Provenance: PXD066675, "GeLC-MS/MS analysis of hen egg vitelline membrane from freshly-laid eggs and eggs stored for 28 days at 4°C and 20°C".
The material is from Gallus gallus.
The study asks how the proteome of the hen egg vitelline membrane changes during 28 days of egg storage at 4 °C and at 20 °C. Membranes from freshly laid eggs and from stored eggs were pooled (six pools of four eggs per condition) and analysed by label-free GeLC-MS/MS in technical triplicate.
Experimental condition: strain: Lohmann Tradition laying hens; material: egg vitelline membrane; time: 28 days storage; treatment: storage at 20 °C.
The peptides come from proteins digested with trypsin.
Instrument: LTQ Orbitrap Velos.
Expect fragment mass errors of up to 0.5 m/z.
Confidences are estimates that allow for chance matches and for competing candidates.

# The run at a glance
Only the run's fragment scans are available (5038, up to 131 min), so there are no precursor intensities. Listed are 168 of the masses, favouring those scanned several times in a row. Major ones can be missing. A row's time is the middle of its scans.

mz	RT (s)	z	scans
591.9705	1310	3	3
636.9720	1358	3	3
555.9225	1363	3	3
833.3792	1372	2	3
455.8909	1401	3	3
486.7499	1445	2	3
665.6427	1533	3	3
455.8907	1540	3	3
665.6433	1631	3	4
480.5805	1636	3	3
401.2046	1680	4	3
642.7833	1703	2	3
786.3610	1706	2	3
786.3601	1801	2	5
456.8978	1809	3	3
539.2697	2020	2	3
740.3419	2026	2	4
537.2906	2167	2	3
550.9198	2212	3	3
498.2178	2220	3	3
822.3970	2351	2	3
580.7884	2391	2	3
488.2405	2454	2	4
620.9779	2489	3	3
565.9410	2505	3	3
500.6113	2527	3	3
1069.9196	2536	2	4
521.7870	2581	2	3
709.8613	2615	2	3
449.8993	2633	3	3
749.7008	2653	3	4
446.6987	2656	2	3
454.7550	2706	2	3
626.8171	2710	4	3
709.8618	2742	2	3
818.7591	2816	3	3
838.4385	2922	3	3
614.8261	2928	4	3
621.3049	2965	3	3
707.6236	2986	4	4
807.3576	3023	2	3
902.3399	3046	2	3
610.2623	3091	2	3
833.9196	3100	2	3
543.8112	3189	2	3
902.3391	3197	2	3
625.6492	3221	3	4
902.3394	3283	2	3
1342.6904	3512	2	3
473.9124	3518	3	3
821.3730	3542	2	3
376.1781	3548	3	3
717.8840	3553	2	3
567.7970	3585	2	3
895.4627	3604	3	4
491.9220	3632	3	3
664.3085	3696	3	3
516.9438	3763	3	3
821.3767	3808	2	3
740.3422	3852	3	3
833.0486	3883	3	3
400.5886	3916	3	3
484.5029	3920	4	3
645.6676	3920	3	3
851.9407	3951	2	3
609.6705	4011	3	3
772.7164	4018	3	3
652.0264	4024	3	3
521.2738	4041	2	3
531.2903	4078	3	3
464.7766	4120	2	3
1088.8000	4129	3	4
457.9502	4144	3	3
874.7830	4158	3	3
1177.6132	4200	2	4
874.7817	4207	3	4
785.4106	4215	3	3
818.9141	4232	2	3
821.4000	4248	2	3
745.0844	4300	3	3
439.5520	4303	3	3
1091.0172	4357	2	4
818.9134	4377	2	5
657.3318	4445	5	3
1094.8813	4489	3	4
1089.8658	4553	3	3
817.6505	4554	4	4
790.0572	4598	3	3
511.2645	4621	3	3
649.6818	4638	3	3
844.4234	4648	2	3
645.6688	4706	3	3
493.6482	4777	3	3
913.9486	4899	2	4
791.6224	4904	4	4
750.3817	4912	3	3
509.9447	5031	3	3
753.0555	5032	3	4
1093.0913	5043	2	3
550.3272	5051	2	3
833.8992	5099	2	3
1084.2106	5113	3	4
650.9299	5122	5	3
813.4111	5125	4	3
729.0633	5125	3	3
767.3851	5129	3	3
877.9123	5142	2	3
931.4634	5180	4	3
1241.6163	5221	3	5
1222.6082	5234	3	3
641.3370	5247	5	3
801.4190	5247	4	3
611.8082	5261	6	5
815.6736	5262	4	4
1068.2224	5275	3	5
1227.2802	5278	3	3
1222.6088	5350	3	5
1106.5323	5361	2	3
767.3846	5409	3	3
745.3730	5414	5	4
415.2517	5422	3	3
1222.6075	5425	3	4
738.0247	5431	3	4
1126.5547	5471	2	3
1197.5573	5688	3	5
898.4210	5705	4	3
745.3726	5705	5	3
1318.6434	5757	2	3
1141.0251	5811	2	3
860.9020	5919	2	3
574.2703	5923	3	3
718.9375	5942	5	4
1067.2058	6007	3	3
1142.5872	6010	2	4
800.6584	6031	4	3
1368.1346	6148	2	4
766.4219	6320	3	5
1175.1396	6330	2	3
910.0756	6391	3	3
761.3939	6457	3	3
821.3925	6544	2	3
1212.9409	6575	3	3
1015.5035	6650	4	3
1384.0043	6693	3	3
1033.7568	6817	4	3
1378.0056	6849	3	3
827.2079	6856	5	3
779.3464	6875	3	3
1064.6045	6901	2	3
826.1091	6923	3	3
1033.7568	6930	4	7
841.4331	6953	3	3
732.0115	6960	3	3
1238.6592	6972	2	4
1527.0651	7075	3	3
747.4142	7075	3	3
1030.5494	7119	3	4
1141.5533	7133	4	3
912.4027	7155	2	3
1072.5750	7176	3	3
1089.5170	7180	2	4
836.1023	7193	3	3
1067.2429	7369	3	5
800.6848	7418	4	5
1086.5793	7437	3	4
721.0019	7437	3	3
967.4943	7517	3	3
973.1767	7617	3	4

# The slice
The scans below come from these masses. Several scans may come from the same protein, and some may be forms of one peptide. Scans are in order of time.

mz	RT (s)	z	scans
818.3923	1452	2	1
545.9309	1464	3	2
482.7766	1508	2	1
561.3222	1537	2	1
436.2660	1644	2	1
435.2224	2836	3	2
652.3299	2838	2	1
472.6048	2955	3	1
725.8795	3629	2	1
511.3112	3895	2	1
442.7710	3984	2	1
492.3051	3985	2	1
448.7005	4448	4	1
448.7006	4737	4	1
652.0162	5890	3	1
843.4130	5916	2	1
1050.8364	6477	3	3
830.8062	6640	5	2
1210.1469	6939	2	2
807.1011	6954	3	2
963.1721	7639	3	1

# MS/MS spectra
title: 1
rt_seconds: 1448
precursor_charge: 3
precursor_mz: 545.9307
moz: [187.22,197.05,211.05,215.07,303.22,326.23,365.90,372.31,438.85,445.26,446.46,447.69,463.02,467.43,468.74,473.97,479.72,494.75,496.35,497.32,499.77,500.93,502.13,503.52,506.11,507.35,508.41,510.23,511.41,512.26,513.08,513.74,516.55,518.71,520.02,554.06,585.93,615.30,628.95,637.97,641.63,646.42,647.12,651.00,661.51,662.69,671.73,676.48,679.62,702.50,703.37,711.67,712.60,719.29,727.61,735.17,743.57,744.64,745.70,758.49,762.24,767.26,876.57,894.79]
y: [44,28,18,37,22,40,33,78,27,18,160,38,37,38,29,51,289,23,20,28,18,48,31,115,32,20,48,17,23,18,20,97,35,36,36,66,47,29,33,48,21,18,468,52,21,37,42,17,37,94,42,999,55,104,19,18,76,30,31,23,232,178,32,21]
Potential peptides:
1) LTEWTNPNTM(+15.99)EKR (low)
2) LTEWTNP(+15.99)NTMEKR (very low)
Fragment matches (top candidate): y11(2+) 711.67 | y10(2+) 647.12 | y12(2+) 762.24 | y7(2+) 446.46 | y8(2+) 503.52 | y11-H2O(2+) 702.50 | a2 187.22 | b2 215.07 | y2 303.22

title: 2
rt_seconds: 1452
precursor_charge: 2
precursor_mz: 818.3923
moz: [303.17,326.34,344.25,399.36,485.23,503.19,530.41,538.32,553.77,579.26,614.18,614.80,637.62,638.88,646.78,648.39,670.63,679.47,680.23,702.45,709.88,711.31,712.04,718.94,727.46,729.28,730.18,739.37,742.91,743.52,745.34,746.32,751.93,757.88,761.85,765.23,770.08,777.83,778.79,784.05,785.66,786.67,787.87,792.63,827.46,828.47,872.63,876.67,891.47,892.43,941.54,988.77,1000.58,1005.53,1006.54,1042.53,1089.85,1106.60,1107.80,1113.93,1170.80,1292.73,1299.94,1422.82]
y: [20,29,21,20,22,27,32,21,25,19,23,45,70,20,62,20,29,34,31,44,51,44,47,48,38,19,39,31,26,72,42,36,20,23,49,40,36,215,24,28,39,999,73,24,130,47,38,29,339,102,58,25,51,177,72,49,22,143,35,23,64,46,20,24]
Potential peptides:
1) LTEWTNPNTM(+15.99)EKR (high)
Fragment matches: y7 891.47 | y8 1005.53 | y9 1106.60 | y7+i 892.43 | y8+i 1006.54 | y10 1292.73 | b6 745.34 | b6-H2O 727.46 | y9+i 1107.80 | b4 530.41 | b3-H2O 326.34 | b3 344.25 | y2 303.17 | y4 579.26

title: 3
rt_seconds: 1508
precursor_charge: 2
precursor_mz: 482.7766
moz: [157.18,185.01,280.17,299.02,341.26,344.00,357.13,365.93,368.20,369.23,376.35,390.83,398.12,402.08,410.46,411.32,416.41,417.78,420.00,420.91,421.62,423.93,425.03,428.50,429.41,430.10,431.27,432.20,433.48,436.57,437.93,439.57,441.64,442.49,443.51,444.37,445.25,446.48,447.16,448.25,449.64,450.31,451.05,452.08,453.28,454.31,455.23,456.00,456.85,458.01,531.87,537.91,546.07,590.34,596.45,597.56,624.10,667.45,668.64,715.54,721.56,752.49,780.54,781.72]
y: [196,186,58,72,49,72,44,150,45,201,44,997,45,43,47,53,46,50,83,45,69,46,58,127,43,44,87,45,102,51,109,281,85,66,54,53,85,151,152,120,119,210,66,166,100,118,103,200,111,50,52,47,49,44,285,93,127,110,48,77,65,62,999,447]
Potential peptides:
1) SPP(+15.99)APAALPK (fairly high)
Fragment matches: y8 780.54 | y8(2+) 390.83 | y8+i 781.72 | y6 596.45 | y9(2+) 439.57 | b4 369.23 | a2 157.18 | b2 185.01 | y7 667.45 | y6+i 597.56 | b8 721.56 | b3-H2O 280.17 | y4-NH3 411.32 | a4 341.26 | y7+i 668.64 | b7-H2O 590.34

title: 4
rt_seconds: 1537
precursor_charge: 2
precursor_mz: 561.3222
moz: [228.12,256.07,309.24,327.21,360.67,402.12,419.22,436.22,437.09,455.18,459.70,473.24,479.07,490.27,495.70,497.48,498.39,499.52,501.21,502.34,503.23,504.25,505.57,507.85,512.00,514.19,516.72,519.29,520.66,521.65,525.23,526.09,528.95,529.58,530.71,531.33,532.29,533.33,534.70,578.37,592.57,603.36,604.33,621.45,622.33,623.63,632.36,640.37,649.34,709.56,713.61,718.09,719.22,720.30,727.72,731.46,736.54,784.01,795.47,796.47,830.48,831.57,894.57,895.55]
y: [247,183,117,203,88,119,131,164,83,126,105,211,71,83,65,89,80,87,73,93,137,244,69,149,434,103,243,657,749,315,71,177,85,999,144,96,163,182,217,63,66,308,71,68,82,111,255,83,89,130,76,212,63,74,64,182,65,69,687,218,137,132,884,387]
Potential peptides:
1) VKVYLPQM(+15.99)K (low)
2) VKVYLP(+15.99)QMK (very low)
Fragment matches (top candidate): y7 894.57 | y6 795.47 | y4 519.29 | y8(2+) 512.00 | y7+i 895.55 | b5 603.36 | y5 632.36 | b2 228.12 | y6+i 796.47 | b3 327.21 | b3-H2O 309.24 | b4 490.27 | y4-H2O 501.21 | b5+i 604.33

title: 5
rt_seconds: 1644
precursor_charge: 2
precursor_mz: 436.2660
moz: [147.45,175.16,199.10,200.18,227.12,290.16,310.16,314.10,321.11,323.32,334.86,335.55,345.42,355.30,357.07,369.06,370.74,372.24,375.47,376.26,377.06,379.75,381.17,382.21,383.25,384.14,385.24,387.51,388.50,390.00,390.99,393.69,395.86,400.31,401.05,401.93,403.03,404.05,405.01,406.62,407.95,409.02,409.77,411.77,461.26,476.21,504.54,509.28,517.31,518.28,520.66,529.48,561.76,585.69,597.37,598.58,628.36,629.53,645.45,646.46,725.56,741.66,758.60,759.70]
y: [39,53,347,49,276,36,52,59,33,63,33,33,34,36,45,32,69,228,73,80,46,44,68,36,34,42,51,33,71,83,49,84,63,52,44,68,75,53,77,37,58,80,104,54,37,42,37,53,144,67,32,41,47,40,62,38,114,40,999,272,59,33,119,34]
Potential peptides:
1) ILQELQK (high)
Fragment matches: y5 645.45 | a2 199.10 | b2 227.12 | y5+i 646.46 | y4 517.31 | y6 758.60 | y5-NH3 628.36 | y4+i 518.28 | b5 597.37 | b6 725.56 | y5-NH3+i 629.53 | b3 355.30 | y6+i 759.70

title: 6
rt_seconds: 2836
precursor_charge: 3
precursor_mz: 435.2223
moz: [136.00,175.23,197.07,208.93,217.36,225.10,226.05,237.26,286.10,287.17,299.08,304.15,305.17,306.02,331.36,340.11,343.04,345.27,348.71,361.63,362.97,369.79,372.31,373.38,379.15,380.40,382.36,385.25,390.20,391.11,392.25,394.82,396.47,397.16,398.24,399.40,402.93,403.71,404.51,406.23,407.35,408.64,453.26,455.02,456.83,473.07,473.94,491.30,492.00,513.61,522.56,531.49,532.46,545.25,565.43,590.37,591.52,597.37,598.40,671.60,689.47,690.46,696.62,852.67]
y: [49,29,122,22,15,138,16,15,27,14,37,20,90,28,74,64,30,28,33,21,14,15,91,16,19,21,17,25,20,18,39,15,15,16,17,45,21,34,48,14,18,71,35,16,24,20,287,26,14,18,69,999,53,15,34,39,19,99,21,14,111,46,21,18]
Potential peptides:
1) ELDLHVYEGTK (high)
Fragment matches: y9(2+) 531.49 | y8(2+) 473.94 | b2-H2O 225.10 | b6-H2O 689.47 | y5 597.37 | y3 305.17 | immonium Y 136.00 | b6-H2O+i 690.46 | y5(2+) 299.08 | b4-H2O 453.26 | y5+i 598.40

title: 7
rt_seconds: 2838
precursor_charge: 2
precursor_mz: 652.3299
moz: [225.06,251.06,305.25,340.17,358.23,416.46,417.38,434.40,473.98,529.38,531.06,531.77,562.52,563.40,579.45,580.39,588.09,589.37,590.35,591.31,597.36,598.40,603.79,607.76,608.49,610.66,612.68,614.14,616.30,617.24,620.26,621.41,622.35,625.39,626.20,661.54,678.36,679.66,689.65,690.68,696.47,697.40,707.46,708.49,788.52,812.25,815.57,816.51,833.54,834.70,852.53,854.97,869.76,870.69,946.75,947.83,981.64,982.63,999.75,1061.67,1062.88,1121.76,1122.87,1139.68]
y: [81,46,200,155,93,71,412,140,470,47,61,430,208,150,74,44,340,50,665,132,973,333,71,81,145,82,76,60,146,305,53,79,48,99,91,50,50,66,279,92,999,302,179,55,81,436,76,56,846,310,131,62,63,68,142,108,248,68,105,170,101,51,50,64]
Same neutral mass as scan 6, in a different charge state and at about the same time. Recurring here: that scan's y3, y5, y8(2+) and y9(2+).
Potential peptides:
1) ELDLHVYEGTK (high)
Fragment matches: y6 696.47 | y5 597.36 | y7 833.54 | b5-H2O 590.35 | y8(2+) 473.98 | y9(2+) 531.77 | y7(2+) 417.38 | y10(2+) 588.09 | y5+i 598.40 | y7+i 834.70 | y6+i 697.40 | b8-H2O 981.64 | y3 305.25 | b6 707.46 | y9 1061.67 | b3-H2O 340.17 | b5 608.49 | y8 946.75 | y4 434.40 | b5-H2O+i 591.31 | b7-H2O 852.53 | y8+i 947.83 | b3 358.23 | y7-H2O 815.57 | y4-H2O 416.46 | b8-H2O+i 982.63 | b7 870.69 | b10-H2O 1139.68 | b6+i 708.49

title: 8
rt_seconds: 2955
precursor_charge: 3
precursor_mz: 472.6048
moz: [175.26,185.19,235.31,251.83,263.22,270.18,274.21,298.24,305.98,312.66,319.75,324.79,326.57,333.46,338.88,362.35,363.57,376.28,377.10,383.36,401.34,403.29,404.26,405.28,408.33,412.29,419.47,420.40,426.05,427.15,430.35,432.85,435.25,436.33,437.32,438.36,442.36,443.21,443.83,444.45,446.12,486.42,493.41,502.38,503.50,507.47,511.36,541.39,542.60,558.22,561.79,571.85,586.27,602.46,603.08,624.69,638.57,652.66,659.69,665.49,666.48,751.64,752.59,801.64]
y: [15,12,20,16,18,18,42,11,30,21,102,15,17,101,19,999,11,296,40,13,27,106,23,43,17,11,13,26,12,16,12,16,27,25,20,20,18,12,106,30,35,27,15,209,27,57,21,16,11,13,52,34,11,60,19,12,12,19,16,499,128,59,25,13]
Potential peptides:
1) VLRD(+57.02)PIYVEVR (very low)
2) (+57.02)-VLRDPIYVEVR (very low)
Fragment matches (top candidate): y5 665.49 | b6(2+) 376.28 | y4 502.38 | y5+i 666.48 | y3 403.29 | b5(2+) 319.75 | y5(2+) 333.46 | y9(2+) 602.46 | b6 751.64 | b8(2+) 507.47 | y2 274.21 | b9(2+) 571.85 | y4+i 503.50 | b6+i 752.59 | y3+i 404.26

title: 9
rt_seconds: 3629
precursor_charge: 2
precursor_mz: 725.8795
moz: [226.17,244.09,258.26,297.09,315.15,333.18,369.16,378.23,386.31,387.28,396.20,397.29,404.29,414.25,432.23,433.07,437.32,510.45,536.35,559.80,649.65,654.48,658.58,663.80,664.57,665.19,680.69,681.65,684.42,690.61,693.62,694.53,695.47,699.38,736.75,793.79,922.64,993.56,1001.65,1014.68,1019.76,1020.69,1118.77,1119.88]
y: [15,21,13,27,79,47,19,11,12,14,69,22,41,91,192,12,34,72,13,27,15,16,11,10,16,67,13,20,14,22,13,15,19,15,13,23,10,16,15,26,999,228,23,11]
Potential peptides:
1) SSSAVPEGSLVYVR (high)
Fragment matches: y9 1019.76 | y9+i 1020.69 | b5 432.23 | b5-H2O 414.25 | b4-H2O 315.15 | y9(2+) 510.45 | b4 333.18 | a5 404.29 | y3 437.32 | y10(2+) 559.80 | b11 1014.68 | y10 1118.77 | y7 793.79 | b3-H2O 244.09 | b5+i 433.07 | y10+i 1119.88

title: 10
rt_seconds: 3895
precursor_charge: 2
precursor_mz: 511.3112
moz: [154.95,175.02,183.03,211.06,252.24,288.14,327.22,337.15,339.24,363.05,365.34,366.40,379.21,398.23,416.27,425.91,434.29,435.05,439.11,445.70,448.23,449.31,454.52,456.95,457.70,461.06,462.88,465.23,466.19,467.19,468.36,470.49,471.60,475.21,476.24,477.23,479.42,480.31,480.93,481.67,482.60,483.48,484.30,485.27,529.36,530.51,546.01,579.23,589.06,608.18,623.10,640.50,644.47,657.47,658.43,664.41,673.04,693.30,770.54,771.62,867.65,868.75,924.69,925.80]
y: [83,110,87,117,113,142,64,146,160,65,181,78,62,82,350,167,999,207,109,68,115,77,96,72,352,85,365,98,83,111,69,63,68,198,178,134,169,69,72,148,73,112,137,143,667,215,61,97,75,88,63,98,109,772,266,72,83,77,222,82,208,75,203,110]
Potential peptides:
1) PGPLQLQLR (high)
Fragment matches: y7(2+) 434.29 | y5 657.47 | y4 529.36 | y8(2+) 462.88 | y3 416.27 | y5+i 658.43 | y6 770.54 | y4+i 530.51 | y7 867.65 | y8 924.69 | b5-H2O 475.21 | b4 365.34 | y2 288.14 | b3 252.24 | y8+i 925.80 | y1 175.02 | y5-NH3 640.50 | b2 154.95 | y3-H2O 398.23 | y6+i 771.62 | y7+i 868.75

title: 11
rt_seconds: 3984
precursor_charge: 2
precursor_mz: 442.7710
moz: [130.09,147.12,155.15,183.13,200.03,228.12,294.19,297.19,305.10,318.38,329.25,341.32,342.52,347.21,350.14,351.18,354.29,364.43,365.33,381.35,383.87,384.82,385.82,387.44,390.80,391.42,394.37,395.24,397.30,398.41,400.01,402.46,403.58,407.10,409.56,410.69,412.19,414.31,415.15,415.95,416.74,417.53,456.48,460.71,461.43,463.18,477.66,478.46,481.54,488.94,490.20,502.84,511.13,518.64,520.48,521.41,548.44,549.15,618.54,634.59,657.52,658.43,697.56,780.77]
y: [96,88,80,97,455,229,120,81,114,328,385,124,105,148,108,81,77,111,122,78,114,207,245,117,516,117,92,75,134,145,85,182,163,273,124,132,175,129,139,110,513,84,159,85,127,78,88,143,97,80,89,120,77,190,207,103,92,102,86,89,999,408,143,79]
Potential peptides:
1) NIHLLFK (high)
Fragment matches: y5 657.52 | a2 200.03 | y5+i 658.43 | y5(2+) 329.25 | b2 228.12 | y4 520.48 | b3-H2O 347.21 | b4 478.46 | b4-NH3 461.43 | b3 365.33 | y2 294.19 | y1 147.12

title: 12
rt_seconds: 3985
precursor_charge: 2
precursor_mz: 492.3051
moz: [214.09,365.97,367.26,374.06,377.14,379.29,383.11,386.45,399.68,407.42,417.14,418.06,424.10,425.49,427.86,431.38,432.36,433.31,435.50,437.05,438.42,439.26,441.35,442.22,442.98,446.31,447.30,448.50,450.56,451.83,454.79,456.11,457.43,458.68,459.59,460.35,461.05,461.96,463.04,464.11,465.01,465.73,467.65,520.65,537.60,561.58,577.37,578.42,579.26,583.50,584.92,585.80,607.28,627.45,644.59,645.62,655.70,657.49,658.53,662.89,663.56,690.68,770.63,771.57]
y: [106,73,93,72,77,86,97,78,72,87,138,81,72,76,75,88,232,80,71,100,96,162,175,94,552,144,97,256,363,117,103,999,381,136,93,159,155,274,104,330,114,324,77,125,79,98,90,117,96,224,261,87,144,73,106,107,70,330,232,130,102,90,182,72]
Relative to scan 11, this peptide measures about 99.07 Da heavier. The peaks in common include that scan's y5. Shifted by that mass: scan 11's b3 to 464.11 (b4 here), b4 to 577.37 (b5 here).
Potential peptides:
1) VNIHLLFK (high)
Fragment matches: y7(2+) 442.98 | y5 657.49 | b4 464.11 | y6 770.63 | b4-H2O 446.31 | b4+i 465.01 | b2 214.09 | b5 577.37 | b6 690.68 | y3 407.42 | y6+i 771.57

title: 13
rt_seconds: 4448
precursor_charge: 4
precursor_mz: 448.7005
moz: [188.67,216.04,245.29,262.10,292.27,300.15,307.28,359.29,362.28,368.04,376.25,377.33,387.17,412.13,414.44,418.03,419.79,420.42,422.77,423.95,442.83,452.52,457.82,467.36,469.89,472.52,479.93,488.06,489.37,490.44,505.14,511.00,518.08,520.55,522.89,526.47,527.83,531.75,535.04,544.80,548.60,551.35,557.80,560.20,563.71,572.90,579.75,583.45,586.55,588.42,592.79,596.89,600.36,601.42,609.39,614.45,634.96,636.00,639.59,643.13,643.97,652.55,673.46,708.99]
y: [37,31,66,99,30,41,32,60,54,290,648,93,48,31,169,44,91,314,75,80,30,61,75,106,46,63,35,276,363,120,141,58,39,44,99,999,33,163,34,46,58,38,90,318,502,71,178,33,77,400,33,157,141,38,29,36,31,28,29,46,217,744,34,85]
Potential peptides: not identified

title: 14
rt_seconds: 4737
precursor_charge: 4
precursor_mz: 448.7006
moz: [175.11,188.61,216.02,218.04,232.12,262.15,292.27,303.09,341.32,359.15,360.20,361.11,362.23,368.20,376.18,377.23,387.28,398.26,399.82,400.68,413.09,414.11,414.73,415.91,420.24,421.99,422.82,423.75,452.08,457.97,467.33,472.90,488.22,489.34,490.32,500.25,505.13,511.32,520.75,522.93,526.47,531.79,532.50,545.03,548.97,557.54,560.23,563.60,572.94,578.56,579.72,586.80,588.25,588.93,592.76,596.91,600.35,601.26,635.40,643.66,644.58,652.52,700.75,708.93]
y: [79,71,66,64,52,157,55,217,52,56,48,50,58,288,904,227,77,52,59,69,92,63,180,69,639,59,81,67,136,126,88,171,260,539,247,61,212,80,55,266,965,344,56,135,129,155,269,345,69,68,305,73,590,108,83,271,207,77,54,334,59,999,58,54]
Potential peptides: unidentified

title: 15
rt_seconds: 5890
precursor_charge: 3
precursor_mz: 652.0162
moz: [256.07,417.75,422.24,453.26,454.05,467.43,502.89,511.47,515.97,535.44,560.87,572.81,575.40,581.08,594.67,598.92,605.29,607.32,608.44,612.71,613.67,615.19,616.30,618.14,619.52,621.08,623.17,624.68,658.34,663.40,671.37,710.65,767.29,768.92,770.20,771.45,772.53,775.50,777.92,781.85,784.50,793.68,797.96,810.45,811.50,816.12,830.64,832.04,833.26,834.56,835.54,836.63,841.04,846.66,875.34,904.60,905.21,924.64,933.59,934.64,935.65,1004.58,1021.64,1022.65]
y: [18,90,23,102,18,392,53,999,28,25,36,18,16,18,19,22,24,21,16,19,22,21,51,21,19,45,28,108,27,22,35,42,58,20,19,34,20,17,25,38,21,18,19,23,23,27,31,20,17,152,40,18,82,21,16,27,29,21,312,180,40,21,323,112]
Potential peptides:
1) YVRPGGGFVPNFQLFQK (high)
Fragment matches: y8(2+) 511.47 | b9(2+) 467.43 | y8 1021.64 | b9 933.59 | b9+i 934.64 | b8 834.56 | y8+i 1022.65 | b8(2+) 417.75 | b13(2+) 710.65 | b8+i 835.54 | y9(2+) 560.87 | b10(2+) 515.97 | b16(2+) 904.60 | y4 535.44 | y3 422.24 | y6 810.45 | y5 663.40 | y7 924.64 | y15(2+) 846.66

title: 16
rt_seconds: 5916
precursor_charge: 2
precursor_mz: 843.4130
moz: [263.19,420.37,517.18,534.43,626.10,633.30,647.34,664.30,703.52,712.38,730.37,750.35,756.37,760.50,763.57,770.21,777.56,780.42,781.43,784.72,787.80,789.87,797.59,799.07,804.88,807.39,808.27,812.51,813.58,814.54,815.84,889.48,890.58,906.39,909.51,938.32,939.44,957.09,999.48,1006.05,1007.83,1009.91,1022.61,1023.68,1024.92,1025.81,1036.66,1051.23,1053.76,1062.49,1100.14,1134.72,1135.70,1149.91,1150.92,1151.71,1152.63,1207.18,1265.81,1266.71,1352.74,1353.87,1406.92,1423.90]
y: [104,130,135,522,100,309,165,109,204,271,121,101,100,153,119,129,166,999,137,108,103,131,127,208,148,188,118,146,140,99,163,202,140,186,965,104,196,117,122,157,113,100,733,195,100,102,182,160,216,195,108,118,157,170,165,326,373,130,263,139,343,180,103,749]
Potential peptides:
1) YVASNELEFVNSWK (high)
Fragment matches: y6 780.42 | y7 909.51 | y12 1423.90 | y8 1022.61 | y4 534.43 | b10 1152.63 | y11 1352.74 | y9 1151.71 | y5 633.30 | y10 1265.81 | b9 1053.76 | b8-NH3 889.48 | y8+i 1023.68 | b8 906.39 | b9-NH3 1036.66 | b7 777.56 | b6-NH3 647.34 | b10-NH3 1135.70 | b7-NH3 760.50 | b8-NH3+i 890.58 | y6+i 781.43 | y3 420.37 | y6-NH3 763.57 | b10-H2O or y9-NH3 1134.72 | b6 664.30 | b2 263.19

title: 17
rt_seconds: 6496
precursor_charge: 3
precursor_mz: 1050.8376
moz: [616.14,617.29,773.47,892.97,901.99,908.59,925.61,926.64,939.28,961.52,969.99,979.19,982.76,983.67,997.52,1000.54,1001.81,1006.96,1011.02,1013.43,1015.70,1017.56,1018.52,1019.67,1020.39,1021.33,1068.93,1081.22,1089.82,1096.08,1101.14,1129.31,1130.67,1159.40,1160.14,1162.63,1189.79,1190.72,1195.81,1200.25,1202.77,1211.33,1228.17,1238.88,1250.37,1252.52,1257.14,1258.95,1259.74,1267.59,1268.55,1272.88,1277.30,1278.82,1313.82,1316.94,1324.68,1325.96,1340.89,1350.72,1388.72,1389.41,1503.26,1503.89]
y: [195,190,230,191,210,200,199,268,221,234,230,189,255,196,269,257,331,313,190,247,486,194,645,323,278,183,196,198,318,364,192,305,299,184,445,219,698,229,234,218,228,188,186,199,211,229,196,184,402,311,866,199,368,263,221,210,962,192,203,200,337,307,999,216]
Potential peptides:
1) ISQAVHGAFM(+15.99)ELSEDGIEMAGSTGVIEDIK (very low)
2) ISQAVH(+15.99)GAFMELSEDGIEMAGSTGVIEDIK (very low)
3) ISQAVHGAFMELSEDGIEM(+15.99)AGSTGVIEDIK (very low)
Fragment matches (top candidate): b23(2+) 1189.79 | y10 1018.52 | b27(2+) 1388.72 | y10+i 1019.67 | y11 1089.82 | b25(2+) 1267.59 | y10-H2O 1000.54 | y19(2+) 982.76 | y29(3+) 1013.43 | y9 961.52 | y7 773.47

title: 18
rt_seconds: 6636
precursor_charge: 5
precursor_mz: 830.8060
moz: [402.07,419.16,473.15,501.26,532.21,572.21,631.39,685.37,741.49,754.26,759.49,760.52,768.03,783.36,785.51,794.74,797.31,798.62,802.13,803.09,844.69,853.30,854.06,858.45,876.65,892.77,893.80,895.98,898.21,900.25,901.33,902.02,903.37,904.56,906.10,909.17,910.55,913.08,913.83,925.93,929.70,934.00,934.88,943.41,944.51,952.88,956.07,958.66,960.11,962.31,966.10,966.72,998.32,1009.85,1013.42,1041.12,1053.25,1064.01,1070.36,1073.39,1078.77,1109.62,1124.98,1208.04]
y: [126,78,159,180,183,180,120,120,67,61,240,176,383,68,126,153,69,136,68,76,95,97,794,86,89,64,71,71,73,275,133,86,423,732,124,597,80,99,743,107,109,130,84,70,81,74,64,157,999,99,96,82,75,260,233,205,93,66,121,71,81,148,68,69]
Potential peptides:
1) LASTQPGC(+57.02)QPTQTTDAFVLFHFPVTQC(+57.02)GTTVQVIEDR (fairly high)
Fragment matches: y6 759.49 | y4 532.21 | b5 501.26 | y3-NH3 402.07 | y5 631.39 | y7 858.45 | y3 419.16 | b9 943.41 | b8-H2O 797.31 | y6-H2O 741.49

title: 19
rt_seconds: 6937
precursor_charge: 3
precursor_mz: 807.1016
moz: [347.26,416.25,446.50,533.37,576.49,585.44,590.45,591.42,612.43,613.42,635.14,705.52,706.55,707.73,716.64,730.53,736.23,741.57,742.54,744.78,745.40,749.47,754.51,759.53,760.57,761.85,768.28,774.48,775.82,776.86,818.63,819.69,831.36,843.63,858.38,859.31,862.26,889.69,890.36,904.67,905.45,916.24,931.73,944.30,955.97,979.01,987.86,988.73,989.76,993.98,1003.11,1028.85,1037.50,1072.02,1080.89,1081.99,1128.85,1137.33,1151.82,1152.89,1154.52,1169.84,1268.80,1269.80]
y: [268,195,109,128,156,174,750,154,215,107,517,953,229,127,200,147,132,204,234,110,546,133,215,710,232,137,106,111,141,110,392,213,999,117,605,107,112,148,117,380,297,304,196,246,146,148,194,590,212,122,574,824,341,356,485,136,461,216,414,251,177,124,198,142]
Potential peptides:
1) TSLNPVFGPQQVYGLIDGSVSIK (high)
Fragment matches: y16(2+) 831.36 | y7 705.52 | y6 590.45 | b7 759.53 | b16(2+) 858.38 | y10 988.73 | b12(2+) 635.14 | b21(2+) 1080.89 | y11 1151.82 | y8 818.63 | y17(2+) 904.67 | b20(2+) 1037.50 | y3 347.26 | y11+i 1152.89 | b18(2+) 944.30 | b7-NH3 742.54 | b7+i 760.57 | y7+i 706.55 | b22(2+) 1137.33 | b6 612.43 | y8+i 819.69 | y10+i 989.76 | b7-H2O 741.57 | b13(2+) 716.64 | b12 1268.80 | y9 931.73 | b4 416.25 | b19(2+) 987.86 | b11(2+) 585.44 | y11(2+) or b11-H2O(2+) 576.49 | y6+i 591.42 | b12+i 1269.80 | b14-H2O(2+) 736.23 | y5 533.37 | b11 1169.84 | y4 446.50 | b6+i 613.42

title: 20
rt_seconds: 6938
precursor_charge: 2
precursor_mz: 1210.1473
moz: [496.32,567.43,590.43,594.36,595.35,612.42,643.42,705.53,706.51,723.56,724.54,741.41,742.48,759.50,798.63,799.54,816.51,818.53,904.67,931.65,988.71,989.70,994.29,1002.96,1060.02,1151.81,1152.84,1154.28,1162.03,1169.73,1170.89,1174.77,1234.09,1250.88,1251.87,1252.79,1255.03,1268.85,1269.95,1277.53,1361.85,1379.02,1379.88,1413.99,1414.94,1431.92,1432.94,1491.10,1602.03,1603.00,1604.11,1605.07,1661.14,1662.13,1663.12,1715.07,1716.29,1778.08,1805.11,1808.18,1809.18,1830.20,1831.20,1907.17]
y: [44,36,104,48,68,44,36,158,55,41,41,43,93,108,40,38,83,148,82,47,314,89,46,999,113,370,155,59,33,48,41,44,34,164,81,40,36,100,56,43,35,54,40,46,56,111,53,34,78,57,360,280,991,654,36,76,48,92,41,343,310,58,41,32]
Same neutral mass as scan 19, at another charge and at about the same time. Recurring here: that scan's b12, y6, y7, y8, y9, y10, y11 and y17(2+).
Potential peptides:
1) TSLNPVFGPQQVYGLIDGSVSIK (high)
Fragment matches: y19(2+) 1002.96 | y16 1661.14 | y16+i 1662.13 | y11 1151.81 | y15 1604.11 | y17 1808.18 | y10 988.71 | y17+i 1809.18 | y15+i 1605.07 | y12 1250.88 | y7 705.53 | y11+i 1152.84 | y8 818.53 | y20(2+) 1060.02 | b13 1431.92 | b7 759.50 | y6 590.43 | b12 1268.85 | b7-NH3 742.48 | y10+i 989.70 | b8 816.51 | y17(2+) 904.67 | y12+i 1251.87 | b15 1602.03 | b16 1715.07 | b6-NH3 595.35 | b17 1830.20 | b15+i 1603.00 | b13-NH3 1414.94 | b12+i 1269.95 | y7+i 706.51 | y13 1379.02 | b13+i 1432.94 | b6-H2O 594.36 | b11 1169.73 | y9 931.65 | b13-H2O 1413.99 | b6 612.42 | b5-NH3 496.32 | b11+i 1170.89 | b17+i 1831.20 | y13+i 1379.88 | b8-H2O 798.63 | y13-NH3 1361.85 | y18 1907.17

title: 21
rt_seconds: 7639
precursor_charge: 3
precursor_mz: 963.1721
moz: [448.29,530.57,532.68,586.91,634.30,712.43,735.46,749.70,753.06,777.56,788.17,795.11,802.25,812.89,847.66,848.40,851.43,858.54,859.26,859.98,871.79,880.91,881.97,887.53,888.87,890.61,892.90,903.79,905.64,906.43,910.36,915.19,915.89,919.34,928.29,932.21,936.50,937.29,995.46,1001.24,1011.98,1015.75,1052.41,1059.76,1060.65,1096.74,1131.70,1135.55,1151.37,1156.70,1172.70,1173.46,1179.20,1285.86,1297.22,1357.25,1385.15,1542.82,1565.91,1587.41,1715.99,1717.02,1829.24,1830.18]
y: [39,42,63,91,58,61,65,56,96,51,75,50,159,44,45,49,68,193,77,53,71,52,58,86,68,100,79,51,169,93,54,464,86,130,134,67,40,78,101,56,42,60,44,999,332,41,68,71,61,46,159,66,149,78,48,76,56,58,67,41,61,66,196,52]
Potential peptides:
1) ILELPFASGDLSM(+15.99)LVLLPDEVSDLER (low)
Fragment matches: y9 1059.76 | b17(2+) 915.19 | y9+i 1060.65 | b17 1829.24 | b16(2+) 858.54 | b15(2+) 802.25 | y10 1172.70 | y10(2+) 586.91 | y11 1285.86 | b8 871.79 | b21(2+) 1135.55 | b16+i 1717.02 | b16 1715.99 | a10 1015.75 | y13(2+) 749.70 | b17+i 1830.18 | b11 1156.70 | y7 847.66 | y9(2+) 530.57

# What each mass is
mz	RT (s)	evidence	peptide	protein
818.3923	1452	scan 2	LTEWTNPNTM(+15.99)EKR	OVALX
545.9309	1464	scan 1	LTEWTNPNTM(+15.99)EKR (only a guess)	OVALX, if the peptide is right
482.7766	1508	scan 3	SPP(+15.99)APAALPK	Collagen alpha-1(XVIII) chain (A0A8V0ZQJ6)
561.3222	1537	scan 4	VKVYLPQM(+15.99)K (uncertain)	OVALX, if the peptide is right
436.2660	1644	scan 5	ILQELQK	APOB
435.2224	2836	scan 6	ELDLHVYEGTK	PIGR
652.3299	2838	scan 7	ELDLHVYEGTK	PIGR
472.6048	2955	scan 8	VLRD(+57.02)PIYVEVR (only a guess)	ZP1, if the peptide is right
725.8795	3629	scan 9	SSSAVPEGSLVYVR	Collagen alpha-1(XVIII) chain (A0A8V0ZQJ6)
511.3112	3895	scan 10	PGPLQLQLR	ZP1
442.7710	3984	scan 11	NIHLLFK	OVALX
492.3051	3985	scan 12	VNIHLLFK	OVALX
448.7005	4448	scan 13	no label	-
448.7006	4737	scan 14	no label	-
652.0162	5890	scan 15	YVRPGGGFVPNFQLFQK	GPX3
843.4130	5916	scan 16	YVASNELEFVNSWK	MUC6
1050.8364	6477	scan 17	ISQAVHGAFM(+15.99)ELSEDGIEMAGSTGVIEDIK (only a guess)	OVALX, if the peptide is right
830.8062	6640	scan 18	LASTQPGC(+57.02)QPTQTTDAFVLFHFPVTQC(+57.02)GTTVQVIEDR	ZP1
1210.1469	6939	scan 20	TSLNPVFGPQQVYGLIDGSVSIK	PIGR
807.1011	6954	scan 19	TSLNPVFGPQQVYGLIDGSVSIK	PIGR
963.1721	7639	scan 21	ILELPFASGDLSM(+15.99)LVLLPDEVSDLER (only a guess)	OVALX, if the peptide is right

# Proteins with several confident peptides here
- Scans 2, 11 and 12: 3 peptides of Ovalbumin-related protein X (SERPINB14C) (OVALX, A0A8V0YAS0). These scans cover residues 137-144 and 324-336 of its 447 residues. Scans 1, 4, 17 and 21 may belong here too.
- Scans 3 and 9: 2 peptides of Collagen alpha-1(XVIII) chain (A0A8V0ZQJ6). These scans cover residues 345-354 and 661-674 of its 930 residues.
- Scans 6, 7, 19 and 20: 2 peptides of Polymeric immunoglobulin receptor (PIGR, A0A8V1ACV0). These scans cover residues 39-61 and 253-263 of its 661 residues.
- Scans 10 and 18: 2 peptides of Zona pellucida glycoprotein 1 (ZP1, A0A8V0Z7G6). These scans cover residues 718-754 and 813-821 of its 1100 residues. Scan 8 may belong here too.